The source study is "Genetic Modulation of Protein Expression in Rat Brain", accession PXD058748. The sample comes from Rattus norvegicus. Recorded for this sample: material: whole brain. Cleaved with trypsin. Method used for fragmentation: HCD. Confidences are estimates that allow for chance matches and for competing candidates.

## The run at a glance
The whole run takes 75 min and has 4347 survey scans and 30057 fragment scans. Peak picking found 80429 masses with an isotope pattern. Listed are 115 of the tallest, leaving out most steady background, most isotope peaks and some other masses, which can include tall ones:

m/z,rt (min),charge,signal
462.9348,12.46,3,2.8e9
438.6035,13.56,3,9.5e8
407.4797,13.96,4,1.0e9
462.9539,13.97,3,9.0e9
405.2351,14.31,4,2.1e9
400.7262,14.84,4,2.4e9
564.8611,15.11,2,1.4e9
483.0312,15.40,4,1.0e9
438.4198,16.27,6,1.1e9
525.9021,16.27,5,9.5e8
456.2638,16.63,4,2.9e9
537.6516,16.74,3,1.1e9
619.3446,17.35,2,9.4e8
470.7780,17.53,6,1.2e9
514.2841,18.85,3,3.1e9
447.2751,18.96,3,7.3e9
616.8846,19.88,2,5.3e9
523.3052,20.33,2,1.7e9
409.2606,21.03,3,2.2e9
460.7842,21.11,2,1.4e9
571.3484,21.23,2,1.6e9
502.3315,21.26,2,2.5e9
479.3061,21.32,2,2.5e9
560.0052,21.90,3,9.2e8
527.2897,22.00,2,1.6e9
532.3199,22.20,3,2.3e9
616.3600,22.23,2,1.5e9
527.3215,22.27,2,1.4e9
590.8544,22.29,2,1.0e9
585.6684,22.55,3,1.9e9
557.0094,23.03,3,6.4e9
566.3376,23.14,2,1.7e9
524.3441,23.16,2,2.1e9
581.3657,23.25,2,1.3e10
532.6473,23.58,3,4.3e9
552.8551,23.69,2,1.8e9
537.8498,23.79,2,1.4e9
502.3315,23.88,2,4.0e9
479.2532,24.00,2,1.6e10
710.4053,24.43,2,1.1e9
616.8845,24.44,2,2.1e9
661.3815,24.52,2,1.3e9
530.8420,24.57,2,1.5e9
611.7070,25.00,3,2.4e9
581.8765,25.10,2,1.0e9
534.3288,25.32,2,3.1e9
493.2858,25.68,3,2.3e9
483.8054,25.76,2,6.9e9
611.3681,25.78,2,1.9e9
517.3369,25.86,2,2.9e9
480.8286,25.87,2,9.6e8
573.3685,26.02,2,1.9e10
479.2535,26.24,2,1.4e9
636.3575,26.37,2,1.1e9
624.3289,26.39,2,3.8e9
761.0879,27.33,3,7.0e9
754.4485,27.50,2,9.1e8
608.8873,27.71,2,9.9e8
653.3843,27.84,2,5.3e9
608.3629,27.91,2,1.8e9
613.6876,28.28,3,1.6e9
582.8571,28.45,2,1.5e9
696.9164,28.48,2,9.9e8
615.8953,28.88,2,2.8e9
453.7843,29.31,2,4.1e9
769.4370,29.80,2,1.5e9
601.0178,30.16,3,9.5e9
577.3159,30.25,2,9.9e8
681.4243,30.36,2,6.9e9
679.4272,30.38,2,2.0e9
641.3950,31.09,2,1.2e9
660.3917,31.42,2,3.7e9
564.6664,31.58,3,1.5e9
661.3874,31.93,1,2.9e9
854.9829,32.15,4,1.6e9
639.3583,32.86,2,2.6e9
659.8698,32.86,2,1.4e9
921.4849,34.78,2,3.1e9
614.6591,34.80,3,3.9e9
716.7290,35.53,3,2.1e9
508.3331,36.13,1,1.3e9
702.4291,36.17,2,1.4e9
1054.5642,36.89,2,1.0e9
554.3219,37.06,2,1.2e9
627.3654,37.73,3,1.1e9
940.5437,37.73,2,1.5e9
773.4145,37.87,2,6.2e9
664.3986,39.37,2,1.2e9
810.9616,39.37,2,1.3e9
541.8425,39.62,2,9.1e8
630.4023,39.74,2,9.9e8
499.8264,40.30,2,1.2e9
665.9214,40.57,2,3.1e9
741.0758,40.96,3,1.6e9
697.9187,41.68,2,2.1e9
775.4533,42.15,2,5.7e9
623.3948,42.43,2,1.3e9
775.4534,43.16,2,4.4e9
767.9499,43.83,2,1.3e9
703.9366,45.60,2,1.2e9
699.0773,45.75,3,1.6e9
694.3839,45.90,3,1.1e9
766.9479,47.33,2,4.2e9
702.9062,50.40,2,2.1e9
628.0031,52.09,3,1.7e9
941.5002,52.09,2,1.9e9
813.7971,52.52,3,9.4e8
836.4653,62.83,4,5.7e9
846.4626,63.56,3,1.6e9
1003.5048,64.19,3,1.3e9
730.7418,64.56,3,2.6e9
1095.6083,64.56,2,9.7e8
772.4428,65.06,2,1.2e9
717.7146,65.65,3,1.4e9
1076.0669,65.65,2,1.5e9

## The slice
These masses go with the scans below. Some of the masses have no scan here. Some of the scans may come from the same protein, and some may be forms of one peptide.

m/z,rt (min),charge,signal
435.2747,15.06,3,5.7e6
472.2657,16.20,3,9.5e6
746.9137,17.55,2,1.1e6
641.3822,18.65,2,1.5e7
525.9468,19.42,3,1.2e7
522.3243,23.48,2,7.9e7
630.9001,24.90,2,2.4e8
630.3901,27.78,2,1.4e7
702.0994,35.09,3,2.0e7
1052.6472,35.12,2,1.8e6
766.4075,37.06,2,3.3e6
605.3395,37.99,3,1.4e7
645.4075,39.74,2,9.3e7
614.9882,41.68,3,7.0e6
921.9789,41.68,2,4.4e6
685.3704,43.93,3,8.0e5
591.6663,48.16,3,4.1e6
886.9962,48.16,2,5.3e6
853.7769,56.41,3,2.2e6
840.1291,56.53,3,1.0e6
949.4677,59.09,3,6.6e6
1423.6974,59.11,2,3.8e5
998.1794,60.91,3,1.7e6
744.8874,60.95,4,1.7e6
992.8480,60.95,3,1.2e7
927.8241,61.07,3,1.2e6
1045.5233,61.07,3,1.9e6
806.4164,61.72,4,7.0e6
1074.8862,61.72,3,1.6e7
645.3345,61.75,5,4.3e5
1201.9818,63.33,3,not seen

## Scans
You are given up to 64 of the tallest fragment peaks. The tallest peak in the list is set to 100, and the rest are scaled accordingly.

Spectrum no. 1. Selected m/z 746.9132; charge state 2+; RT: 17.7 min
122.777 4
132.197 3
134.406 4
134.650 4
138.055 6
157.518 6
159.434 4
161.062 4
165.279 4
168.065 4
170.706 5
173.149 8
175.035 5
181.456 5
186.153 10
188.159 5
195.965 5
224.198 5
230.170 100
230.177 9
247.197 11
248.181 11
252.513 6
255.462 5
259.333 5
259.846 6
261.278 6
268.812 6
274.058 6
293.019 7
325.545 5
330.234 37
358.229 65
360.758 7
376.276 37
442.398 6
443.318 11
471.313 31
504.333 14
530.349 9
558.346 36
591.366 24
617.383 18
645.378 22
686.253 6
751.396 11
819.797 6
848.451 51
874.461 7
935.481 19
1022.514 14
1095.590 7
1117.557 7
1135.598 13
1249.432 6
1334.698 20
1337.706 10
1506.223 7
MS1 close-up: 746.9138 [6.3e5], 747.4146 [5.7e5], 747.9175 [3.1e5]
Candidate sequences:
- [TMT6plex]-QLSSPC[Carbamidomethyl]SQK[TMT6plex] [0.99]
Protein: SANT and BTB domain regulator of class switch recombination (Sanbr, A1A5R8)
Explained peaks: 376.276 y1 | 504.333 y2 | 591.366 y3 | 751.396 y4 | 848.451 y5 | 935.481 y6 | 1022.514 y7 | 1135.598 y8 | 358.229 b1 | 471.313 b2 | 558.346 b3 | 645.378 b4 | 1117.557 b8 | 330.234 a1 | 443.318 a2 | 530.349 a3 | 617.383 a4 | 230.170 intact tag

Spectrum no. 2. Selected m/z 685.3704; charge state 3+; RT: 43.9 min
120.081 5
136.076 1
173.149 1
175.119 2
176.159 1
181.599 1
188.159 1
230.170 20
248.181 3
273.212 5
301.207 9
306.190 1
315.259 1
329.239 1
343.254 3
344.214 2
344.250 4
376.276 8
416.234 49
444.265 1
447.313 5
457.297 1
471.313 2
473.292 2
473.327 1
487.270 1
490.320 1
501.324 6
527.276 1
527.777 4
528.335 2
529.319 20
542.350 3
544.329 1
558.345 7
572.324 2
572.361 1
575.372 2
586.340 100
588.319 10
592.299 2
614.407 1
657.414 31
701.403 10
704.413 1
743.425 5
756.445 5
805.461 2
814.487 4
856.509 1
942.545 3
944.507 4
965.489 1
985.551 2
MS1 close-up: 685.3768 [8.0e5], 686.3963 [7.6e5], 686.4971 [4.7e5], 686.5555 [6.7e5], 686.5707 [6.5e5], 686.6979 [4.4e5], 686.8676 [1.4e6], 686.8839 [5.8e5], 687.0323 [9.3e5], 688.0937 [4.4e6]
Candidate sequences:
- [TMT6plex]-AATDLLQFC[Carbamidomethyl]TEQAK[TMT6plex] [0.99]
Protein: Guanine nucleotide-binding protein subunit gamma (Gng14, D3ZVY9)
Explained peaks: 376.276 y1 | 447.313 y2 | 575.372 y3 | 704.413 y4 | 805.461 y5 | 965.489 y6 | 301.207 b1 | 473.292 b3 | 588.319 b4 | 701.403 b5 | 814.487 b6 | 942.545 b7 | 558.345 y3-NH3 | 273.212 a1 | 344.250 a2 | 120.081 immonium F | 230.170 intact tag

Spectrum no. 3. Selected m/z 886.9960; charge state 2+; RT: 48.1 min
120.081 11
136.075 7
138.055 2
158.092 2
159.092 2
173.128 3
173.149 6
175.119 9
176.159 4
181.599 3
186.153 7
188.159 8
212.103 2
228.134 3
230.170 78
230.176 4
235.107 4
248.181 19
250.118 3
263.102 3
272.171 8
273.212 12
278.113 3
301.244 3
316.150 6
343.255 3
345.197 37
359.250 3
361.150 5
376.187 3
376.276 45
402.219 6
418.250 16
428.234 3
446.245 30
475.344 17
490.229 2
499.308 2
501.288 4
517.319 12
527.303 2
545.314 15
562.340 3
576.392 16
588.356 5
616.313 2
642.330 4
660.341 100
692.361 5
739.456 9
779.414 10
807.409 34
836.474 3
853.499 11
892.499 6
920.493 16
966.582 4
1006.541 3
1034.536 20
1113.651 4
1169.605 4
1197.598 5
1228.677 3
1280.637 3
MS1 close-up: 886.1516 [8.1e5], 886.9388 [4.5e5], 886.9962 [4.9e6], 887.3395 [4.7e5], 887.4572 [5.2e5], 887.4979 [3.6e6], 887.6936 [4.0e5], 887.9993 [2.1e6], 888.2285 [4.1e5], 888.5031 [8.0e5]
Candidate sequences:
- [TMT6plex]-DTVDFLNYTVK[TMT6plex] [0.99]
Protein: Epidermal growth factor receptor kinase substrate 8 (Eps8, F1M3L7)
Explained peaks: 376.276 y1 | 475.344 y2 | 576.392 y3 | 739.456 y4 | 853.499 y5 | 966.582 y6 | 1113.651 y7 | 1228.677 y8 | 345.197 b1 | 446.245 b2 | 545.314 b3 | 660.341 b4 | 807.409 b5 | 920.493 b6 | 1034.536 b7 | 1197.598 b8 | 359.250 y1-NH3 | 836.474 y5-NH3 | 428.234 b2-H2O | 527.303 b3-H2O | 642.330 b4-H2O | 1280.637 b9-H2O | 418.250 a2 | 517.319 a3 | 779.414 a5 | 892.499 a6 | 1006.541 a7 | 1169.605 a8 | 228.134 int(LN) | 235.107 int(DF-CO) | 250.118 int(NY-CO) | 263.102 int(DF) | 278.113 int(NY) | 316.150 int(TVD) | 376.187 int(DFL) | 490.229 int(DFLN) | 120.081 immonium F | 136.075 immonium Y | 230.170 intact tag

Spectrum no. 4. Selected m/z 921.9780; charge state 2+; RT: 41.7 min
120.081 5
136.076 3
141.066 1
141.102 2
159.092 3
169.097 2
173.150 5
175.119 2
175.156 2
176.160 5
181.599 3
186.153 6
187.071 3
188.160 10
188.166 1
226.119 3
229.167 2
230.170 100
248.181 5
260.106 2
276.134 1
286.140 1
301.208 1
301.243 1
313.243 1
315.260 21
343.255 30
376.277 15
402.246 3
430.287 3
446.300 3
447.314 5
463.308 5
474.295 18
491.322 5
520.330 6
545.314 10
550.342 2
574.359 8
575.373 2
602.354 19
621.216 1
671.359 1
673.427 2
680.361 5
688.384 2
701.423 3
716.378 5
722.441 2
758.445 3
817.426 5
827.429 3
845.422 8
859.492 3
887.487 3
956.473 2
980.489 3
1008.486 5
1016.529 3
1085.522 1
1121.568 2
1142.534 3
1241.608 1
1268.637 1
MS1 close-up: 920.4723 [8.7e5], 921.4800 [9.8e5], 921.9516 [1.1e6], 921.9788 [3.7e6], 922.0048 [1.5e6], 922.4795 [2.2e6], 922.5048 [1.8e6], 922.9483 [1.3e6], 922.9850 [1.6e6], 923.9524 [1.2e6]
Candidate sequences:
- [TMT6plex]-LMQVGEEFC[Carbamidomethyl]GSK[TMT6plex] [0.99]
Protein: Syndetin (Vps50, F1LSG8)
Explained peaks: 376.277 y1 | 463.308 y2 | 520.330 y3 | 680.361 y4 | 827.429 y5 | 956.473 y6 | 1085.522 y7 | 1142.534 y8 | 1241.608 y9 | 343.255 b1 | 474.295 b2 | 602.354 b3 | 701.423 b4 | 758.445 b5 | 887.487 b6 | 1016.529 b7 | 315.260 a1 | 446.300 a2 | 574.359 a3 | 673.427 a4 | 859.492 a6 | 286.140 int(VGE) | 120.081 immonium F | 230.170 intact tag
Probably mixed in: [TMT6plex]-LSDGNEYLFQAK[TMT6plex], 2+, precursor 922.00. Ions: 430.287 b2 | 447.314 y2 | 545.314 b3 | 575.373 y3 | 716.378 b5 | 722.441 y4 | 845.422 b6 | 1008.486 b7 | 1121.568 b8 | 1268.637 b9

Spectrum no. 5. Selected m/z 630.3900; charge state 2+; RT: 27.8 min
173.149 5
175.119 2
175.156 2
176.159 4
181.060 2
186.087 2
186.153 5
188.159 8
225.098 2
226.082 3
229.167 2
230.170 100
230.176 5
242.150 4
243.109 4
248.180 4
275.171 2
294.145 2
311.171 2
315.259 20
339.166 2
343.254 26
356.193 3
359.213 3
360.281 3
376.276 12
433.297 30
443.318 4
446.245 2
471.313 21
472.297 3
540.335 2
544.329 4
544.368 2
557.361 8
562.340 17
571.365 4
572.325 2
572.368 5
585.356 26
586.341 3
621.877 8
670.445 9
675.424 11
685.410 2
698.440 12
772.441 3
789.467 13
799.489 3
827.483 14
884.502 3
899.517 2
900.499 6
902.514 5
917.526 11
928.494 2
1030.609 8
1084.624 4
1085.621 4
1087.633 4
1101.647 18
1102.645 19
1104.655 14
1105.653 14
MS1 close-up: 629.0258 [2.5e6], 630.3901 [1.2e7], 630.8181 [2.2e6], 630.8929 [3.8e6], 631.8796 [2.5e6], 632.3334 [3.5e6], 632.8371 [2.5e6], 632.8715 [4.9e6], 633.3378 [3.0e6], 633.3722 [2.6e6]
Candidate sequences:
- [TMT6plex]-LQNLEGK[TMT6plex] [0.99]
Protein: ADP-ribosylation factor GTPase-activating protein 2 (Arfgap2, Q3MID3)
Explained peaks: 376.276 y1 | 433.297 y2 | 562.340 y3 | 675.424 y4 | 789.467 y5 | 917.526 y6 | 343.254 b1 | 471.313 b2 | 585.356 b3 | 698.440 b4 | 827.483 b5 | 884.502 b6 | 544.329 y3-H2O | 772.441 y5-NH3 | 899.517 y6-H2O | 900.499 y6-NH3 | 315.259 a1 | 443.318 a2 | 557.361 a3 | 670.445 a4 | 799.489 a5 | 621.877 p-NH3++ | 243.109 int(QN) | 356.193 int(QNL) | 230.170 intact tag

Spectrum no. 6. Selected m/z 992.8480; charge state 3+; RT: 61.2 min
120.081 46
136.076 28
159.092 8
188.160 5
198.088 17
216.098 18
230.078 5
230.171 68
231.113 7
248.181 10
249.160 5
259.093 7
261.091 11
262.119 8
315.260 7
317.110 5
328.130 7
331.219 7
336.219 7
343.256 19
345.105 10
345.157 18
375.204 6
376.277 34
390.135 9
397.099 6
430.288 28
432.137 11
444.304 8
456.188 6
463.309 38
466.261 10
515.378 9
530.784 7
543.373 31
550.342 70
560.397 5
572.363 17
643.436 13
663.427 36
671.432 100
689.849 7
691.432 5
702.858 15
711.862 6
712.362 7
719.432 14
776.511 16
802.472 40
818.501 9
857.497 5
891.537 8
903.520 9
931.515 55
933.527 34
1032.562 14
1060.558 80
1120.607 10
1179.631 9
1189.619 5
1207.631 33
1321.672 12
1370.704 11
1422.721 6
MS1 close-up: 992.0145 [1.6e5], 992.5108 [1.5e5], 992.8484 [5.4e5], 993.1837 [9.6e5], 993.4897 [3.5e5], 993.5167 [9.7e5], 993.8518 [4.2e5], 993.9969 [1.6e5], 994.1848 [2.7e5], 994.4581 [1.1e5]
Candidate sequences:
- [TMT6plex]-ISLQMEEFNTAIYSNDDLLSSK[TMT6plex] [0.99]
Protein: Reticulon-4 (Rtn4, Q9JK11)
Explained peaks: 376.277 y1 | 463.309 y2 | 550.342 y3 | 663.427 y4 | 776.511 y5 | 891.537 y6 | 1120.607 y8 | 1370.704 y10 | 343.256 b1 | 430.288 b2 | 543.373 b3 | 671.432 b4 | 802.472 b5 | 931.515 b6 | 1060.558 b7 | 1207.631 b8 | 1321.672 b9 | 1422.721 b10 | 1189.619 b8-H2O | 315.260 a1 | 515.378 a3 | 643.436 a4 | 903.520 a6 | 1032.562 a7 | 1179.631 a8 | 198.088 int(NT-H2O) | 216.098 int(NT) | 230.078 int(ND) | 259.093 int(EE) | 261.091 int(ME) | 262.119 int(FN) | 317.110 int(SND) | 345.105 int(NDD) | 390.135 int(MEE) | 432.137 int(SNDD) | 120.081 immonium F | 136.076 immonium Y | 230.171 intact tag

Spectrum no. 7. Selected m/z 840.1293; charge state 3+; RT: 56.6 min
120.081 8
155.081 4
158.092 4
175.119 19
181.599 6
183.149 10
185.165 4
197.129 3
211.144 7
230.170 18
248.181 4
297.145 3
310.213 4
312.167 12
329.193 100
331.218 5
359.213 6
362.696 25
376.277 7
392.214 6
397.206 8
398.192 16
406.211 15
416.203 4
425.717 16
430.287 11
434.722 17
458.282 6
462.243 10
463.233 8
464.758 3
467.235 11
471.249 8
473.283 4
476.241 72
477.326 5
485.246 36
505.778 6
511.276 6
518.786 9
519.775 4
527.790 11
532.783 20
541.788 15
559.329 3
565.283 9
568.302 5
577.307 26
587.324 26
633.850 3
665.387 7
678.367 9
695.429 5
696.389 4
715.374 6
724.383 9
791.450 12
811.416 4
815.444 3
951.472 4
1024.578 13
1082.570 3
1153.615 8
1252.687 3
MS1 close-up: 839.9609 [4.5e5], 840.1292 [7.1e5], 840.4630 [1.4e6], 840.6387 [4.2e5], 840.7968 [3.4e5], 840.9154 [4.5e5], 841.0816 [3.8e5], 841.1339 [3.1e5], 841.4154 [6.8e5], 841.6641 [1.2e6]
Candidate sequences:
- [TMT6plex]-EVEHSGTLALVEPLVASLDPGR [0.99]
Protein: NAD(+) hydrolase SARM1 (Sarm1, D3ZUM2)
Explained peaks: 175.119 y1 | 329.193 y3 | 715.374 y7 | 1024.578 y10 | 1252.687 y12 | 359.213 b1 | 458.282 b2 | 587.324 b3 | 724.383 b4 | 362.696 b4++ | 811.416 b5 | 406.211 b5++ | 434.722 b6++ | 485.246 b7++ | 1082.570 b8 | 541.788 b8++ | 1153.615 b9 | 577.307 b9++ | 633.850 b10++ | 158.092 y1-NH3 | 312.167 y3-NH3 | 397.206 b5-H2O++ | 425.717 b6-H2O++ | 951.472 b7-H2O | 476.241 b7-H2O++ | 532.783 b8-H2O++ | 568.302 b9-H2O++ | 331.218 a1 | 430.287 a2 | 559.329 a3 | 696.389 a4 | 155.081 int(PG) | 183.149 int(PL-CO) | 211.144 int(PL) | 310.213 int(PLV) | 230.170 intact tag

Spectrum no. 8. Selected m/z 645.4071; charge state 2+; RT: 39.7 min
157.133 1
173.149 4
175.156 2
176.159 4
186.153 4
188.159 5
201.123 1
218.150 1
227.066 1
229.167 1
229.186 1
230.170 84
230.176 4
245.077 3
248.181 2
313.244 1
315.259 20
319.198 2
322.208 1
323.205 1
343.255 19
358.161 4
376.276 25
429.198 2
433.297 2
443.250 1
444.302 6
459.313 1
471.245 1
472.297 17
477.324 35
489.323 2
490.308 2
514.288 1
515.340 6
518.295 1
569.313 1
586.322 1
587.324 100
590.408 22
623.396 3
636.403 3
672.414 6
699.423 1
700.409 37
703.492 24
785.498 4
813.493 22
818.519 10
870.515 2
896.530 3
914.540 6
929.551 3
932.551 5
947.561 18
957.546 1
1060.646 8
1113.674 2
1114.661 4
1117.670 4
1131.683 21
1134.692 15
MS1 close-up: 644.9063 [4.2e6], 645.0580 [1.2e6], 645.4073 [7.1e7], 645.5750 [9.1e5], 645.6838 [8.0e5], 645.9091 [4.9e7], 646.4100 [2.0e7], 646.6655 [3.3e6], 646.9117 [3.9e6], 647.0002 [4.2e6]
Candidate sequences:
- [TMT6plex]-IEDIITK[TMT6plex] [0.45]
- [TMT6plex]-IEDLITK[TMT6plex] [0.45]
- [TMT6plex]-LEDLLTK[TMT6plex] [0.05]
The sequence fits with Ile and with Leu.
Protein: Thyroid hormone receptor interactor 4 (Trip4, A0ABK0LWZ7)
Explained peaks under the best match: 376.276 y1 | 477.324 y2 | 590.408 y3 | 703.492 y4 | 818.519 y5 | 947.561 y6 | 343.255 b1 | 472.297 b2 | 587.324 b3 | 700.409 b4 | 813.493 b5 | 914.540 b6 | 459.313 y2-H2O | 929.551 y6-H2O | 569.313 b3-H2O | 896.530 b6-H2O | 315.259 a1 | 444.302 a2 | 672.414 a4 | 785.498 a5 | 636.403 p-H2O++ | 227.066 int(ED-H2O) | 245.077 int(ED) | 358.161 int(EDI) | 443.250 int(DIIT) | 471.245 int(EDII) | 230.170 intact tag

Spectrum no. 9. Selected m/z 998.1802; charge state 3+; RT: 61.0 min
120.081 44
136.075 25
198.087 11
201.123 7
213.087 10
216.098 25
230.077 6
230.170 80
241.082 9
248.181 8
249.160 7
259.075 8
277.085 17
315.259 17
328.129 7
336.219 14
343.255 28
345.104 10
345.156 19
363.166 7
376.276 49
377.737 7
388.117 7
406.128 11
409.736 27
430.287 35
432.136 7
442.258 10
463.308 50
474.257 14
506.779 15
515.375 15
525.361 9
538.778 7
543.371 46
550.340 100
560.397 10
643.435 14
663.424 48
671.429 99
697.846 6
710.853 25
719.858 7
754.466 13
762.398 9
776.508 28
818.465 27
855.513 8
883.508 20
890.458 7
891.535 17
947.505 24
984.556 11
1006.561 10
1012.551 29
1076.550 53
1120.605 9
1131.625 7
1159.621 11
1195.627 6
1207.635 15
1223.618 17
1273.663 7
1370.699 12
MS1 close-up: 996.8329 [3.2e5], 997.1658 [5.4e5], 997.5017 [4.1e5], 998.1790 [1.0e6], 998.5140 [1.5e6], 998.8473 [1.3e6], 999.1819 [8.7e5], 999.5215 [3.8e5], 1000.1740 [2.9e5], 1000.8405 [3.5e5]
Against scan 6, the neutral mass is about 16.00 Da heavier. The peaks in common include scan 6's y1, y2, y3, y4, y5, y6, y8 and y10. Shifted by that mass: scan 6's b5 to 818.465, b6 to 947.505, b7 to 1076.550, b8 to 1223.618.
Candidate sequences:
- [TMT6plex]-ISLQM[Oxidation]EEFNTAIYSNDDLLSSK[TMT6plex] [0.99]
Protein: Reticulon-4 (Rtn4, Q9JK11)
Explained peaks: 376.276 y1 | 463.308 y2 | 550.340 y3 | 663.424 y4 | 776.508 y5 | 891.535 y6 | 1006.561 y7 | 1120.605 y8 | 1207.635 y9 | 1370.699 y10 | 343.255 b1 | 430.287 b2 | 543.371 b3 | 671.429 b4 | 818.465 b5 | 947.505 b6 | 1076.550 b7 | 1223.618 b8 | 525.361 b3-H2O | 754.466 b5-CH4SO | 883.508 b6-CH4SO | 1012.551 b7-CH4SO | 1159.621 b8-CH4SO | 1273.663 b9-CH4SO | 315.259 a1 | 515.375 a3 | 643.435 a4 | 1195.627 a8 | 198.087 int(NT-H2O) | 201.123 int(SL) | 216.098 int(NT) | 230.077 int(ND) | 259.075 int(M[Oxidation]E-H2O) | 277.085 int(M[Oxidation]E) | 345.104 int(NDD) | 345.156 int(FNT-H2O) | 363.166 int(FNT) | 388.117 int(M[Oxidation]EE-H2O) | 406.128 int(M[Oxidation]EE) | 432.136 int(SNDD) | 120.081 immonium F | 136.075 immonium Y | 230.170 intact tag

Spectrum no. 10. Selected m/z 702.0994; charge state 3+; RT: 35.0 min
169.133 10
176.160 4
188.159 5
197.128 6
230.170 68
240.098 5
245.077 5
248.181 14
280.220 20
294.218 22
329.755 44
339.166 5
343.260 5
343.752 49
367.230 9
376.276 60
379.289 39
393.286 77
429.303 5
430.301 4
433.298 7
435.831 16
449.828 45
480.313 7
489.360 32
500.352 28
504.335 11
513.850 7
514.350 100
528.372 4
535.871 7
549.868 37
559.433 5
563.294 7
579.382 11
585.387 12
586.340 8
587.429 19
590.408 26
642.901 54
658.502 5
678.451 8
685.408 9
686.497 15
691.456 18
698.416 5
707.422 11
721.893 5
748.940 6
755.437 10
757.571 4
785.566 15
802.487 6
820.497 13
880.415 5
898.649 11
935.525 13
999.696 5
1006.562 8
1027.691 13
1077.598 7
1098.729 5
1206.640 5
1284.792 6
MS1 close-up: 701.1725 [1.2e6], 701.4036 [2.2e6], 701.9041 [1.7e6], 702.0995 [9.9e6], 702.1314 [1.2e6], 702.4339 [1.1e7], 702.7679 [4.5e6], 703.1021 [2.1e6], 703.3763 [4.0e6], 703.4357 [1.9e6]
Candidate sequences:
- [TMT6plex]-K[TMT6plex]VVLEAADETTLK[TMT6plex] [0.99]
Protein: peptidyl-tRNA hydrolase (Ptrhd1, D3ZBG6)
Explained peaks: 376.276 y1 | 489.360 y2 | 590.408 y3 | 691.456 y4 | 820.497 y5 | 935.525 y6 | 1006.562 y7 | 1077.598 y8 | 1206.640 y9 | 587.429 b1 | 294.218 b1++ | 686.497 b2 | 343.752 b2++ | 785.566 b3 | 393.286 b3++ | 898.649 b4 | 449.828 b4++ | 1027.691 b5 | 514.350 b5++ | 1098.729 b6 | 549.868 b6++ | 585.387 b7++ | 1284.792 b8 | 642.901 b8++ | 707.422 b9++ | 802.487 y5-H2O | 698.416 b9-H2O++ | 748.940 b10-H2O++ | 559.433 a1 | 658.502 a2 | 757.571 a3 | 999.696 a5 | 245.077 int(DE) | 230.170 intact tag

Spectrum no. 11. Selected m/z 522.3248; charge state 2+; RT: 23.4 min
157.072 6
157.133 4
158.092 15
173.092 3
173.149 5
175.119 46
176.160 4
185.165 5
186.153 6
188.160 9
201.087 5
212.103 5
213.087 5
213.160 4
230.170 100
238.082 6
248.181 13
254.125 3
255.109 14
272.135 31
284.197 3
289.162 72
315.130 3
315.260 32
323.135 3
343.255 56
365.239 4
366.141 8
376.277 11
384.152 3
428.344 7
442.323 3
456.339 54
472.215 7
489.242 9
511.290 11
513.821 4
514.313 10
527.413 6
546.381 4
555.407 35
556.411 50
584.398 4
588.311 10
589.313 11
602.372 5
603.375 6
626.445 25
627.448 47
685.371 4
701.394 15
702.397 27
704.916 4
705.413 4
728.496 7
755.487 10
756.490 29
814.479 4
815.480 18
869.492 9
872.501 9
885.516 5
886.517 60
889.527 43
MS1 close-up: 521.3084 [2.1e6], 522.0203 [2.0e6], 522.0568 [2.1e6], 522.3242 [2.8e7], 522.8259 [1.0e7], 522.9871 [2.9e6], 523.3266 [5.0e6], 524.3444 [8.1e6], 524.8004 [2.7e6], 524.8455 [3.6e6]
Candidate sequences:
- [TMT6plex]-LLVAENR [0.50]
- [TMT6plex]-ILVAENR [0.50]
The sequence fits with Ile and with Leu.
Protein: NAD(+) hydrolase SARM1 (Sarm1, D3ZUM2) (or a close relative)
Explained peaks under the best match: 175.119 y1 | 289.162 y2 | 489.242 y4 | 588.311 y5 | 701.394 y6 | 343.255 b1 | 456.339 b2 | 555.407 b3 | 626.445 b4 | 755.487 b5 | 158.092 y1-NH3 | 272.135 y2-NH3 | 472.215 y4-NH3 | 315.260 a1 | 428.344 a2 | 527.413 a3 | 173.092 int(AE-CO) | 185.165 int(LV-CO) | 201.087 int(AE) | 213.160 int(LV) | 284.197 int(LVA) | 315.130 int(AEN) | 230.170 intact tag

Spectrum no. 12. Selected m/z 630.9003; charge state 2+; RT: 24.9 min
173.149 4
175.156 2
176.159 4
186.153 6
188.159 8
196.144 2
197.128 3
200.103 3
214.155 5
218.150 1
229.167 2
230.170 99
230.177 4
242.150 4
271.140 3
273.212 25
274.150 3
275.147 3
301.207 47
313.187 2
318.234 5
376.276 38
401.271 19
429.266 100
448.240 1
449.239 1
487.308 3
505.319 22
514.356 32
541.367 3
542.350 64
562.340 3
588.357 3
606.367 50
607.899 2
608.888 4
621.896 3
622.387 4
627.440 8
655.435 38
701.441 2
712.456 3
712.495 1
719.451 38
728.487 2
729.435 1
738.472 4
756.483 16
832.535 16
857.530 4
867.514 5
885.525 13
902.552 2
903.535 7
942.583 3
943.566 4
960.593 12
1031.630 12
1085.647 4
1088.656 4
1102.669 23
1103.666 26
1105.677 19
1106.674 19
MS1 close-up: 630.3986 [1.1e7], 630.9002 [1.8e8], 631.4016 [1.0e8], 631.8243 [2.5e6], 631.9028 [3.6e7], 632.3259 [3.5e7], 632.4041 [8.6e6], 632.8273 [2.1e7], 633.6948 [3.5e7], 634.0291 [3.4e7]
Candidate sequences:
- [TMT6plex]-AQIITEK[TMT6plex] [0.99]
Protein: Reticulon-4 (Rtn4, Q9JK11)
Explained peaks: 376.276 y1 | 505.319 y2 | 606.367 y3 | 719.451 y4 | 832.535 y5 | 960.593 y6 | 301.207 b1 | 429.266 b2 | 542.350 b3 | 655.435 b4 | 756.483 b5 | 885.525 b6 | 487.308 y2-H2O | 588.357 y3-H2O | 701.441 y4-H2O | 942.583 y6-H2O | 943.566 y6-NH3 | 738.472 b5-H2O | 867.514 b6-H2O | 273.212 a1 | 401.271 a2 | 514.356 a3 | 627.440 a4 | 728.487 a5 | 857.530 a6 | 621.896 p-H2O++ | 622.387 p-NH3++ | 214.155 int(QI-CO) | 242.150 int(QI) | 230.170 intact tag

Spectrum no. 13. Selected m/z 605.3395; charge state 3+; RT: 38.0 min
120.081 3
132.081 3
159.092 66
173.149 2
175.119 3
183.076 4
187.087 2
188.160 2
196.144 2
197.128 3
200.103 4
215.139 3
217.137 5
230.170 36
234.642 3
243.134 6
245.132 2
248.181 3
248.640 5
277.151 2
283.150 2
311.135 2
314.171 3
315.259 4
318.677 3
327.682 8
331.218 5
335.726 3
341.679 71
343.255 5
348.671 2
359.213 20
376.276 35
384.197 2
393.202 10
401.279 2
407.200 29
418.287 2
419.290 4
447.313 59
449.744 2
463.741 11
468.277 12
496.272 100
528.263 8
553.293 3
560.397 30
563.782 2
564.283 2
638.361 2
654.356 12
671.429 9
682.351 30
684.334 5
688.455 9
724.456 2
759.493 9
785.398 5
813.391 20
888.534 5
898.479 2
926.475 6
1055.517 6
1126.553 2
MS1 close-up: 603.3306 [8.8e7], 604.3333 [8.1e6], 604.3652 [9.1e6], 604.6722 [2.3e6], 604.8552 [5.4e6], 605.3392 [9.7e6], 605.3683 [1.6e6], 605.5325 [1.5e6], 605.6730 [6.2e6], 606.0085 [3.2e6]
Candidate sequences:
- [TMT6plex]-EHWMLEAQLAK[TMT6plex] [0.99]
Protein: Protein phosphatase 1 regulatory subunit 21 (Ppp1r21, F1LYZ8)
Explained peaks: 376.276 y1 | 447.313 y2 | 560.397 y3 | 688.455 y4 | 759.493 y5 | 888.534 y6 | 359.213 b1 | 496.272 b2 | 248.640 b2++ | 682.351 b3 | 341.679 b3++ | 813.391 b4 | 407.200 b4++ | 926.475 b5 | 463.741 b5++ | 1055.517 b6 | 528.263 b6++ | 1126.553 b7 | 563.782 b7++ | 671.429 y4-NH3 | 331.218 a1 | 468.277 a2 | 654.356 a3 | 785.398 a4 | 898.479 a5 | 200.103 int(AQ) | 215.139 int(LE-CO) | 217.137 int(ML-CO) | 243.134 int(LE) | 245.132 int(ML) | 314.171 int(LEA) | 159.092 immonium W | 230.170 intact tag | 564.283 b7++ 13C

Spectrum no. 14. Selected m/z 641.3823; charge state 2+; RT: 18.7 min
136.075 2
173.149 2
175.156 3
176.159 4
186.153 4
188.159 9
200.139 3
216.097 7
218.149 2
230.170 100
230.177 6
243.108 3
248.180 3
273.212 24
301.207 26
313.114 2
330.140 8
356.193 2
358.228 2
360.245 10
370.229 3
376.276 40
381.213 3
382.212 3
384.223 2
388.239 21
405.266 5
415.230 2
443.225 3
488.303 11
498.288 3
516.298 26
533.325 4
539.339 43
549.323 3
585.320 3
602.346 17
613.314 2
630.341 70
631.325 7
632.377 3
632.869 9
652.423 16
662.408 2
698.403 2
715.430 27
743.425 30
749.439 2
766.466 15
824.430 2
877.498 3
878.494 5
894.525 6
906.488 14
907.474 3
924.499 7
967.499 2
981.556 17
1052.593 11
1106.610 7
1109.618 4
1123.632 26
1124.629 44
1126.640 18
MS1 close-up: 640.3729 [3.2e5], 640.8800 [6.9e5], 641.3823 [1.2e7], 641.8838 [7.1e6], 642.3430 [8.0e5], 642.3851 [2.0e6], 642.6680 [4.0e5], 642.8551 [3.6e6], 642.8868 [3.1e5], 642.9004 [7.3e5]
Candidate sequences:
- [TMT6plex]-ASQNIYK[TMT6plex] [0.99]
Protein: Ig-like domain-containing protein (A0ABK0M3W3)
Explained peaks: 376.276 y1 | 539.339 y2 | 652.423 y3 | 766.466 y4 | 894.525 y5 | 981.556 y6 | 301.207 b1 | 388.239 b2 | 516.298 b3 | 630.341 b4 | 743.425 b5 | 906.488 b6 | 749.439 y4-NH3 | 877.498 y5-NH3 | 370.229 b2-H2O | 498.288 b3-H2O | 613.314 b4-NH3 | 273.212 a1 | 360.245 a2 | 488.303 a3 | 602.346 a4 | 715.430 a5 | 878.494 a6 | 632.377 p-H2O++ | 632.869 p-NH3++ | 216.097 int(SQ) | 243.108 int(QN) | 330.140 int(SQN) | 356.193 int(QNI) | 443.225 int(SQNI) | 136.075 immonium Y | 230.170 intact tag

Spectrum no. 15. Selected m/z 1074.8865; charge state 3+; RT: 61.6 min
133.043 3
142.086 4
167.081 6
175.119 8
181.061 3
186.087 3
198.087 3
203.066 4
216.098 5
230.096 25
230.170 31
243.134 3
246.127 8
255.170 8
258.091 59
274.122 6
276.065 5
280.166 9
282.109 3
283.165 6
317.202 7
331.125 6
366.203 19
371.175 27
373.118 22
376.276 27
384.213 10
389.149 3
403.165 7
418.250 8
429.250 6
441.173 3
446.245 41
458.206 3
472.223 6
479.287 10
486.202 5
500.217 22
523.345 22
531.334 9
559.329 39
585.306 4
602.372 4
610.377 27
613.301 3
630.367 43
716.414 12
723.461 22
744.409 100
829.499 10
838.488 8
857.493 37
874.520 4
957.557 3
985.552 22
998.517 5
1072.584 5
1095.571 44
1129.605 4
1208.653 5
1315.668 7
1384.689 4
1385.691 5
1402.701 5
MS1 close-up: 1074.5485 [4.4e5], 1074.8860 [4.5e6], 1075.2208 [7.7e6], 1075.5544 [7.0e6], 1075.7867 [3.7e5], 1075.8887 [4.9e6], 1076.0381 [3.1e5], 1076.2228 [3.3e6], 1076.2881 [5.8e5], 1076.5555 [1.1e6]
Candidate sequences:
- [TMT6plex]-SEIANIQSGADSLPC[Carbamidomethyl]LELPC[Carbamidomethyl]DLSFK[TMT6plex] [0.99]
Protein: Reticulon-4 (Rtn4, Q9JK11)
Explained peaks: 376.276 y1 | 523.345 y2 | 610.377 y3 | 723.461 y4 | 838.488 y5 | 998.517 y6 | 1095.571 y7 | 1208.653 y8 | 317.202 b1 | 446.245 b2 | 559.329 b3 | 630.367 b4 | 744.409 b5 | 857.493 b6 | 985.552 b7 | 1072.584 b8 | 1129.605 b9 | 1315.668 b11 | 1402.701 b12 | 1384.689 b12-H2O | 418.250 a2 | 531.334 a3 | 602.372 a4 | 716.414 a5 | 829.499 a6 | 957.557 a7 | 186.087 int(AN) | 198.087 int(QS-H2O) | 203.066 int(DS) | 216.098 int(QS) | 230.096 int(PC[Carbamidomethyl]-CO) | 243.134 int(EI) | 246.127 int(C[Carbamidomethyl]L-CO) | 258.091 int(PC[Carbamidomethyl]) | 274.122 int(C[Carbamidomethyl]L) | 276.065 int(C[Carbamidomethyl]D) | 331.125 int(SGAD) | 371.175 int(LPC[Carbamidomethyl]) | 373.118 int(PC[Carbamidomethyl]D) | 389.149 int(C[Carbamidomethyl]DL) | 403.165 int(C[Carbamidomethyl]LE) | 458.206 int(SLPC[Carbamidomethyl]) | 486.202 int(LPC[Carbamidomethyl]D) | 500.217 int(PC[Carbamidomethyl]LE) | 613.301 int(PC[Carbamidomethyl]LEL) | 133.043 immonium C(cam) | 230.170 intact tag | 1385.691 b12-H2O 13C

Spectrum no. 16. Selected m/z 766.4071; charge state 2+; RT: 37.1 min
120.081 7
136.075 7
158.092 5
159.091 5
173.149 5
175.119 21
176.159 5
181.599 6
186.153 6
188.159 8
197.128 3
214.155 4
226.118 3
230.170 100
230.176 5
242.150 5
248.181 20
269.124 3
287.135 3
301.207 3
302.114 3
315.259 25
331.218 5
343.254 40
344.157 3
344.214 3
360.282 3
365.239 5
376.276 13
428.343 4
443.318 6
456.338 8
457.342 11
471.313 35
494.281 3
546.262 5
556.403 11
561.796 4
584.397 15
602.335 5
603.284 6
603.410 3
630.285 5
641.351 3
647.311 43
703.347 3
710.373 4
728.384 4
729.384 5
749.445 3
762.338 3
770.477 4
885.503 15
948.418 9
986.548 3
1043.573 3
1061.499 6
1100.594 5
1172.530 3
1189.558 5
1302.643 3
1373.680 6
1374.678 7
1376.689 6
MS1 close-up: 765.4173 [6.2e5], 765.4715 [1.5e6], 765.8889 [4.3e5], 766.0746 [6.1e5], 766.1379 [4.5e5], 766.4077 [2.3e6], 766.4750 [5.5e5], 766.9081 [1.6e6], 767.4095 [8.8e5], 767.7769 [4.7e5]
Candidate sequences:
- [TMT6plex]-LQIWDTGGQER [0.99]
Protein: Ras-related protein Rab-7b (Rab7b, A6IC28)
Explained peaks: 175.119 y1 | 546.262 y5 | 647.311 y6 | 762.338 y7 | 948.418 y8 | 1061.499 y9 | 1189.558 y10 | 343.254 b1 | 471.313 b2 | 584.397 b3 | 770.477 b4 | 885.503 b5 | 986.548 b6 | 1043.573 b7 | 1100.594 b8 | 158.092 y1-NH3 | 287.135 y2-NH3 | 630.285 y6-NH3 | 1172.530 y10-NH3 | 315.259 a1 | 443.318 a2 | 556.403 a3 | 214.155 int(QI-CO) | 242.150 int(QI) | 302.114 int(WD) | 344.157 int(TGGQ) | 159.091 immonium W | 230.170 intact tag

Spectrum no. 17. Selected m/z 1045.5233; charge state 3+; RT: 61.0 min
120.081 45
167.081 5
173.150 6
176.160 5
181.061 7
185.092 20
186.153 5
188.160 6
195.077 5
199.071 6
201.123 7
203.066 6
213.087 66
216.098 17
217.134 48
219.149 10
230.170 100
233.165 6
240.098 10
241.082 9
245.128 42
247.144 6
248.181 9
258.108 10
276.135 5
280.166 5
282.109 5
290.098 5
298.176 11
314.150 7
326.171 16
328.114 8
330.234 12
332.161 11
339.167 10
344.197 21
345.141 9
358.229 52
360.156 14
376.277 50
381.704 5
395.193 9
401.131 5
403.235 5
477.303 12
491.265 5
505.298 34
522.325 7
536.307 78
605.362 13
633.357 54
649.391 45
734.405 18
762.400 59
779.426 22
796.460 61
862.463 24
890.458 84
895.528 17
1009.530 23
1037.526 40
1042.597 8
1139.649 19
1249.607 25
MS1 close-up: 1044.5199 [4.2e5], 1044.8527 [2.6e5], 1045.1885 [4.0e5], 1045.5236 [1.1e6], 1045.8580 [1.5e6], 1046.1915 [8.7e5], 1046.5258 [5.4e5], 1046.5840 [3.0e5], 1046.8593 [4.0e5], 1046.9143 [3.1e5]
Candidate sequences:
- [TMT6plex]-QFQEQFPDISQESDSPFVFIC[Carbamidomethyl]K[TMT6plex] [0.99]
Protein: Thyroid hormone receptor interactor 4 (Trip4, A0ABK0LWZ7)
Explained peaks: 376.277 y1 | 536.307 y2 | 649.391 y3 | 796.460 y4 | 895.528 y5 | 1042.597 y6 | 1139.649 y7 | 358.229 b1 | 505.298 b2 | 633.357 b3 | 762.400 b4 | 890.458 b5 | 1037.526 b6 | 1249.607 b8 | 779.426 y4-NH3 | 330.234 a1 | 477.303 a2 | 605.362 a3 | 734.405 a4 | 862.463 a5 | 1009.530 a6 | 167.081 int(SP-H2O) | 185.092 int(SP) | 201.123 int(IS) | 203.066 int(SD) | 213.087 int(PD) | 216.098 int(SQ) | 217.134 int(FP-CO) | 219.149 int(FV-CO) | 240.098 int(QE-H2O) | 245.128 int(FP) | 247.144 int(FV) | 258.108 int(QE) | 276.135 int(FQ) | 290.098 int(SDS) | 314.150 int(SPF-H2O) | 326.171 int(PDI) | 332.161 int(SPF) | 344.197 int(PFV) | 345.141 int(SQE) | 360.156 int(FPD) | 491.265 int(PFVF) | 120.081 immonium F | 230.170 intact tag

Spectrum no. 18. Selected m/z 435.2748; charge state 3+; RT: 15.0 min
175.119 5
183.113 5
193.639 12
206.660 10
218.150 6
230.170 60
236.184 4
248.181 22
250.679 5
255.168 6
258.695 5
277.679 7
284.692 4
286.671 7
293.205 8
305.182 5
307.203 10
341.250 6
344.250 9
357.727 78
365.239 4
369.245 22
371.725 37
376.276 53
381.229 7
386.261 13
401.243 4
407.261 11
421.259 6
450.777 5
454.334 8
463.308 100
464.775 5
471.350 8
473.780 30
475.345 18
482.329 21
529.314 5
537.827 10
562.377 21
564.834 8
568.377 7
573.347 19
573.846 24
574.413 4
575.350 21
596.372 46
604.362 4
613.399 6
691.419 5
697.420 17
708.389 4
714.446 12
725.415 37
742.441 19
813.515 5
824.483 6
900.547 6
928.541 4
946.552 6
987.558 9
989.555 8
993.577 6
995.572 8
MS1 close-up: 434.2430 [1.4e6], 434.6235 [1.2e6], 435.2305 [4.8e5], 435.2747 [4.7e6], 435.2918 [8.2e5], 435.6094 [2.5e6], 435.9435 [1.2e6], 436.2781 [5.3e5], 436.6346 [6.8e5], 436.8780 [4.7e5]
Candidate sequences:
- [TMT6plex]-RLNEVSK[TMT6plex] [0.99]
Protein: Syndetin (Vps50, F1LSG8)
Explained peaks: 376.276 y1 | 463.308 y2 | 562.377 y3 | 691.419 y4 | 193.639 b1++ | 613.399 b3 | 307.203 b3++ | 742.441 b4 | 371.725 b4++ | 421.259 b5++ | 928.541 b6 | 464.775 b6++ | 482.329 b2-NH3 | 596.372 b3-NH3 | 725.415 b4-NH3 | 824.483 b5-NH3 | 714.446 a4 | 900.547 a6 | 230.170 intact tag

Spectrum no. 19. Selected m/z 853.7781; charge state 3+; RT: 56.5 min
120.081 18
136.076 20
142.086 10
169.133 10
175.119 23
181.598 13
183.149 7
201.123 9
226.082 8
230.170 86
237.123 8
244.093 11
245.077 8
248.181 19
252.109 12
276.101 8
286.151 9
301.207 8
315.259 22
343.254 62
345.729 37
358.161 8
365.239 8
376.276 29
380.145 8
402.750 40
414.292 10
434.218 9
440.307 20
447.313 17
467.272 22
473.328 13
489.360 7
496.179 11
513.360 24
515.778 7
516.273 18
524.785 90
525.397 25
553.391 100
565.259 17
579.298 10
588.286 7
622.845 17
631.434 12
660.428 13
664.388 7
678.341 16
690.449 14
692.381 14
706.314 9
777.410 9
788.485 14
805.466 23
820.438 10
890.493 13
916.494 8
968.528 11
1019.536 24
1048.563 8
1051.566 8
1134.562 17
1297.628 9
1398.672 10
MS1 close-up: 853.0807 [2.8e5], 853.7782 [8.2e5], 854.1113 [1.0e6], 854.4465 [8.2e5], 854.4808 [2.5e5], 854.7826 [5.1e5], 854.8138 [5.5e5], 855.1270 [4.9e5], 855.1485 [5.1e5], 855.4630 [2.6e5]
Candidate sequences:
- [TMT6plex]-IPIHNEDITYDELVLMMQR [0.99]
Protein: RCG52996, isoform CRA_a (Tfg, Q6AYR1)
Explained peaks: 175.119 y1 | 434.218 y3 | 565.259 y4 | 678.341 y5 | 777.410 y6 | 890.493 y7 | 1019.536 y8 | 1134.562 y9 | 1297.628 y10 | 1398.672 y11 | 343.254 b1 | 440.307 b2 | 553.391 b3 | 690.449 b4 | 345.729 b4++ | 402.750 b5++ | 467.272 b6++ | 1048.563 b7 | 524.785 b7++ | 286.151 y2-NH3 | 515.778 b7-H2O++ | 516.273 b7-NH3++ | 622.845 b9-H2O++ | 315.259 a1 | 525.397 a3 | 226.082 int(NE-H2O) | 244.093 int(NE) | 245.077 int(ED) | 252.109 int(HN) | 358.161 int(EDI) | 380.145 int(TYD) | 496.179 int(HNED) | 706.314 int(PIHNED) | 136.076 immonium Y | 230.170 intact tag

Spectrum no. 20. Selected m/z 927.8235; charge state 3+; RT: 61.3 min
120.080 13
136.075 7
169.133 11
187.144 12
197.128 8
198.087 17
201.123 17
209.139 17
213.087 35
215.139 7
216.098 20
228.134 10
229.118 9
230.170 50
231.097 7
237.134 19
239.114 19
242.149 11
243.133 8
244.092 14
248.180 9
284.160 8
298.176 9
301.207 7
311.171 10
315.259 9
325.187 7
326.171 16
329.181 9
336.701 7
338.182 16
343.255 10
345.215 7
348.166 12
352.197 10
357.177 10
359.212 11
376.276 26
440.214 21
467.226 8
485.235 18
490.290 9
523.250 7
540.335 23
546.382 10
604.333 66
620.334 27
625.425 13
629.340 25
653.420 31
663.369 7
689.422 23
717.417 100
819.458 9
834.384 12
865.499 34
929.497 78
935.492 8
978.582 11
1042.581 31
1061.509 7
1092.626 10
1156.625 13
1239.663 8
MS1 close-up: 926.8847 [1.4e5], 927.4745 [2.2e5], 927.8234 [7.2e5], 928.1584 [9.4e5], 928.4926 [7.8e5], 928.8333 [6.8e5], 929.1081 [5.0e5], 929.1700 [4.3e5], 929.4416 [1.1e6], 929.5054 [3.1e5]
Candidate sequences:
- [TMT6plex]-LM[Oxidation]NLPDINTLEVAGDIQLTHVET [0.90]
Protein: Galectin-5 (Lgals5, P47967)
Explained peaks: 485.235 y4 | 343.255 b1 | 490.290 b2 | 604.333 b3 | 717.417 b4 | 929.497 b6 | 1042.581 b7 | 1156.625 b8 | 231.097 y2-H2O | 467.226 y4-H2O | 540.335 b3-CH4SO | 653.420 b4-CH4SO | 865.499 b6-CH4SO | 978.582 b7-CH4SO | 1092.626 b8-CH4SO | 1239.663 b9-H2O | 315.259 a1 | 689.422 a4 | 228.134 int(VAG) | 244.092 int(AGD) | 311.171 int(INT-H2O) | 325.187 int(NLP) | 326.171 int(LPD) | 329.181 int(INT) | 338.182 int(THV) | 352.197 int(LTH) | 357.177 int(DIQ) | 440.214 int(NLPD) | 230.170 intact tag

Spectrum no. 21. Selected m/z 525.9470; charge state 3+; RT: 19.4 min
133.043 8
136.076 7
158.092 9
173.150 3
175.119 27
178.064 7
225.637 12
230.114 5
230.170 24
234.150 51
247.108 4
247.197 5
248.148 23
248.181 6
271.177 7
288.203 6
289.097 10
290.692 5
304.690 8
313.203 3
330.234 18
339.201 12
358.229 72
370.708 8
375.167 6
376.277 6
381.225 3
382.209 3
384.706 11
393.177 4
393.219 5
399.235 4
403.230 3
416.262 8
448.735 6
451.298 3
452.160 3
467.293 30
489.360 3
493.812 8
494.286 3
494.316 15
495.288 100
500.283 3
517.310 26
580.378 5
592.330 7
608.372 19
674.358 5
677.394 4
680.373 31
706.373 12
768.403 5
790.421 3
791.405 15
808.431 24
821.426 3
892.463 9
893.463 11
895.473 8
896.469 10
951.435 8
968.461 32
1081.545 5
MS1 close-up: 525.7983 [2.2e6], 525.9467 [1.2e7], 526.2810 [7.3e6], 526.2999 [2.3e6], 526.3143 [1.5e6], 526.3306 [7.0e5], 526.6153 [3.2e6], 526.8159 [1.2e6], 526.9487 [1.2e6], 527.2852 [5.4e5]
Candidate sequences:
- [TMT6plex]-QHLC[Carbamidomethyl]QYTQLR [0.99]
Protein: Growth arrest-specific protein 7 (Gas7, O55148)
Explained peaks: 175.119 y1 | 288.203 y2 | 416.262 y3 | 517.310 y4 | 680.373 y5 | 808.431 y6 | 968.461 y7 | 1081.545 y8 | 358.229 b1 | 495.288 b2 | 248.148 b2++ | 608.372 b3 | 304.690 b3++ | 768.403 b4 | 384.706 b4++ | 896.469 b5 | 448.735 b5++ | 158.092 y1-NH3 | 271.177 y2-NH3 | 399.235 y3-NH3 | 500.283 y4-NH3 | 790.421 y6-H2O | 791.405 y6-NH3 | 951.435 y7-NH3 | 330.234 a1 | 467.293 a2 | 580.378 a3 | 230.114 int(TQ) | 289.097 int(C[Carbamidomethyl]Q) | 375.167 int(QYT-H2O) | 393.177 int(QYT) | 452.160 int(C[Carbamidomethyl]QY) | 133.043 immonium C(cam) | 136.076 immonium Y | 230.170 intact tag

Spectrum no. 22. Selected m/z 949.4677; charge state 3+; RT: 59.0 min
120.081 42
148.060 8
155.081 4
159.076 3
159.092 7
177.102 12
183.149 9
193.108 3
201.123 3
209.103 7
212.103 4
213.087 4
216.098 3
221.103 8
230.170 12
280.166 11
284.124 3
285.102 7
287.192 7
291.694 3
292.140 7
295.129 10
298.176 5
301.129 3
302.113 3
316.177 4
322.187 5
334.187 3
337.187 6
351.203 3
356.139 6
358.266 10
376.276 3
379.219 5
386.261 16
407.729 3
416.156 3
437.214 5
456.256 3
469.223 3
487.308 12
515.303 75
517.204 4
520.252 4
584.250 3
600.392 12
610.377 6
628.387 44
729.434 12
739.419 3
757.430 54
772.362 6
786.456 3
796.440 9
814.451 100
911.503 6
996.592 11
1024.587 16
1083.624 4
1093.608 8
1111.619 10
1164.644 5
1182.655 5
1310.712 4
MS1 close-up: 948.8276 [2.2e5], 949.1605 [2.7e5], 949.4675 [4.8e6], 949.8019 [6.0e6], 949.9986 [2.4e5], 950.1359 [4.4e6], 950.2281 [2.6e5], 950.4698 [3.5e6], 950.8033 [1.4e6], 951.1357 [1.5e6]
Candidate sequences:
- [TMT6plex]-GVEIEGPLSAQTNWDIAHM[Oxidation]ISGFE [0.99]
Protein: Proteasome subunit beta type-4 (Psmb4, P34067)
Explained peaks: 148.060 y1 | 295.129 y2 | 287.192 b1 | 386.261 b2 | 515.303 b3 | 628.387 b4 | 757.430 b5 | 814.451 b6 | 911.503 b7 | 1024.587 b8 | 1111.619 b9 | 1182.655 b10 | 1310.712 b11 | 772.362 y7-CH4SO | 610.377 b4-H2O | 739.419 b5-H2O | 796.440 b6-H2O | 1093.608 b9-H2O | 1164.644 b10-H2O | 358.266 a2 | 487.308 a3 | 600.392 a4 | 729.434 a5 | 786.456 a6 | 996.592 a8 | 1083.624 a9 | 155.081 int(GP) | 159.076 int(SA) | 201.123 int(LS) | 209.103 int(AH) | 216.098 int(TN) | 280.166 int(PLS-H2O) | 284.124 int(EGP) | 285.102 int(HM[Oxidation]) | 298.176 int(PLS) | 301.129 int(NW) | 302.113 int(WD) | 322.187 int(IAH) | 356.139 int(AHM[Oxidation]) | 416.156 int(NWD) | 437.214 int(DIAH) | 469.223 int(IAHM[Oxidation]) | 517.204 int(TNWD) | 120.081 immonium F | 159.092 immonium W | 230.170 intact tag

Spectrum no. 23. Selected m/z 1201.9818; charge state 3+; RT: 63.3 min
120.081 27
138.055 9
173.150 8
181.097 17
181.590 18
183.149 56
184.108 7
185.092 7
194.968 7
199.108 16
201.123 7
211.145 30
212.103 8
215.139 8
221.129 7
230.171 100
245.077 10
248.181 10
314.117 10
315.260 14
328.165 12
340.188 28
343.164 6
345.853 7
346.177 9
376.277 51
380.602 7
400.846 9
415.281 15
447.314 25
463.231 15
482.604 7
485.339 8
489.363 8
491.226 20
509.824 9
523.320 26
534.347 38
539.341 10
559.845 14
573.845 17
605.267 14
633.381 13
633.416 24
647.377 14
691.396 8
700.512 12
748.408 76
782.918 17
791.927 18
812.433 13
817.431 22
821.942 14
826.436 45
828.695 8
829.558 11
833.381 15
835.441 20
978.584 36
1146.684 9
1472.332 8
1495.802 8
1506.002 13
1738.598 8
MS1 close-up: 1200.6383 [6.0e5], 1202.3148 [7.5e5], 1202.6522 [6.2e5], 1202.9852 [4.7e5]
Candidate sequences:
- [TMT6plex]-IK[TMT6plex]ESETFSDSSPIEIIDEFPTFVSAK[TMT6plex] [0.99]
Protein: Reticulon-4 (Rtn4, Q9JK11)
Explained peaks: 376.277 y1 | 447.314 y2 | 534.347 y3 | 633.416 y4 | 978.584 y7 | 700.512 b2 | 829.558 b3 | 415.281 b3++ | 523.320 b5++ | 1146.684 b6 | 573.845 b6++ | 647.377 b7++ | 1495.802 b9 | 748.408 b9++ | 791.927 b10++ | 835.441 b11++ | 782.918 b10-H2O++ | 826.436 b11-H2O++ | 315.260 a1 | 181.097 int(PT-H2O) | 183.149 int(PI-CO) | 185.092 int(SP) | 199.108 int(PT) | 211.145 int(PI) | 245.077 int(DE) | 328.165 int(FPT-H2O) | 340.188 int(PIE) | 346.177 int(FPT) | 120.081 immonium F | 230.171 intact tag

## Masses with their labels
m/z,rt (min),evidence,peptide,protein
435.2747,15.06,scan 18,[TMT6plex]-RLNEVSK[TMT6plex],Vps50
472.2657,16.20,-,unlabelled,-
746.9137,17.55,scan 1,[TMT6plex]-QLSSPC[Carbamidomethyl]SQK[TMT6plex],Sanbr
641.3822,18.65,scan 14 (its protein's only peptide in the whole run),[TMT6plex]-ASQNIYK[TMT6plex],Ig-like domain-containing protein (A0ABK0M3W3) (rests on one peptide)
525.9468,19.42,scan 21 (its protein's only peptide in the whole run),[TMT6plex]-QHLC[Carbamidomethyl]QYTQLR,Gas7 (rests on one peptide)
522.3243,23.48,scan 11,[TMT6plex]-LLVAENR (I or L uncertain),Sarm1 (or a close relative)
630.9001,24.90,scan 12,[TMT6plex]-AQIITEK[TMT6plex],Rtn4
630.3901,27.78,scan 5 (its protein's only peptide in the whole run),[TMT6plex]-LQNLEGK[TMT6plex],Arfgap2 (rests on one peptide)
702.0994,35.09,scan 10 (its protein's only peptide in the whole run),[TMT6plex]-K[TMT6plex]VVLEAADETTLK[TMT6plex],Ptrhd1 (rests on one peptide)
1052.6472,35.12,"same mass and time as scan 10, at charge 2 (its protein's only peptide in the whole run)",[TMT6plex]-K[TMT6plex]VVLEAADETTLK[TMT6plex],Ptrhd1 (rests on one peptide)
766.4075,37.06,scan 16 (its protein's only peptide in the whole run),[TMT6plex]-LQIWDTGGQER,Rab7b (rests on one peptide)
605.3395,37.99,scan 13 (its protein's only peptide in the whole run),[TMT6plex]-EHWMLEAQLAK[TMT6plex],Ppp1r21 (rests on one peptide)
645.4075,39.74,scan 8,[TMT6plex]-IEDIITK[TMT6plex] (I or L uncertain),Trip4
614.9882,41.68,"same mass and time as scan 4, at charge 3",[TMT6plex]-LMQVGEEFC[Carbamidomethyl]GSK[TMT6plex],Vps50
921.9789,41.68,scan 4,[TMT6plex]-LMQVGEEFC[Carbamidomethyl]GSK[TMT6plex],Vps50
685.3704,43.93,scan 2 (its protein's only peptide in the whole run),[TMT6plex]-AATDLLQFC[Carbamidomethyl]TEQAK[TMT6plex],Gng14 (rests on one peptide)
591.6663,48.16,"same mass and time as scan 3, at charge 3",[TMT6plex]-DTVDFLNYTVK[TMT6plex],Eps8
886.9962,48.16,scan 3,[TMT6plex]-DTVDFLNYTVK[TMT6plex],Eps8
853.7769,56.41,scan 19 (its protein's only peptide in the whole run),[TMT6plex]-IPIHNEDITYDELVLMMQR,Tfg (rests on one peptide)
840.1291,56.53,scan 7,[TMT6plex]-EVEHSGTLALVEPLVASLDPGR,Sarm1
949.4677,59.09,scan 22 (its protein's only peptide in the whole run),[TMT6plex]-GVEIEGPLSAQTNWDIAHM[Oxidation]ISGFE,Psmb4 (rests on one peptide)
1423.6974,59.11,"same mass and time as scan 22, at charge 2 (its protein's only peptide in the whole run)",[TMT6plex]-GVEIEGPLSAQTNWDIAHM[Oxidation]ISGFE,Psmb4 (rests on one peptide)
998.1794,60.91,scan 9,[TMT6plex]-ISLQM[Oxidation]EEFNTAIYSNDDLLSSK[TMT6plex],Rtn4
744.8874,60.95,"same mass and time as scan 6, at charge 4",[TMT6plex]-ISLQMEEFNTAIYSNDDLLSSK[TMT6plex],Rtn4
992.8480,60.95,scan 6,[TMT6plex]-ISLQMEEFNTAIYSNDDLLSSK[TMT6plex],Rtn4
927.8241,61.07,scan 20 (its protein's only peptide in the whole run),[TMT6plex]-LM[Oxidation]NLPDINTLEVAGDIQLTHVET,Lgals5 (rests on one peptide)
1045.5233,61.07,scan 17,[TMT6plex]-QFQEQFPDISQESDSPFVFIC[Carbamidomethyl]K[TMT6plex],Trip4
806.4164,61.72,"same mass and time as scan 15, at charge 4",[TMT6plex]-SEIANIQSGADSLPC[Carbamidomethyl]LELPC[Carbamidomethyl]DLSFK[TMT6plex],Rtn4
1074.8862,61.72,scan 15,[TMT6plex]-SEIANIQSGADSLPC[Carbamidomethyl]LELPC[Carbamidomethyl]DLSFK[TMT6plex],Rtn4
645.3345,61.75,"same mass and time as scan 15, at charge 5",[TMT6plex]-SEIANIQSGADSLPC[Carbamidomethyl]LELPC[Carbamidomethyl]DLSFK[TMT6plex],Rtn4
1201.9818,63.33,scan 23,[TMT6plex]-IK[TMT6plex]ESETFSDSSPIEIIDEFPTFVSAK[TMT6plex],Rtn4

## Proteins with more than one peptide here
- Scans 4 and 18: 2 peptides of Syndetin (Vps50, F1LSG8). These scans cover residues 422-433 and 829-835 of its 964 residues.
- Scans 6, 9, 12, 15 and 23: 4 peptides of Reticulon-4 (Rtn4, Q9JK11). These scans cover residues 480-486, 802-823, 827-852 and 871-895 of its 1163 residues.
- Scans 7 and 11: 2 peptides of NAD(+) hydrolase SARM1 (Sarm1, D3ZUM2). These scans cover residues 151-157 and 286-307 of its 724 residues. 1 of the peptides could also come from a close relative.
- Scans 8 and 17: 2 peptides of Thyroid hormone receptor interactor 4 (Trip4, A0ABK0LWZ7). These scans cover residues 219-225 and 676-697 of its 736 residues.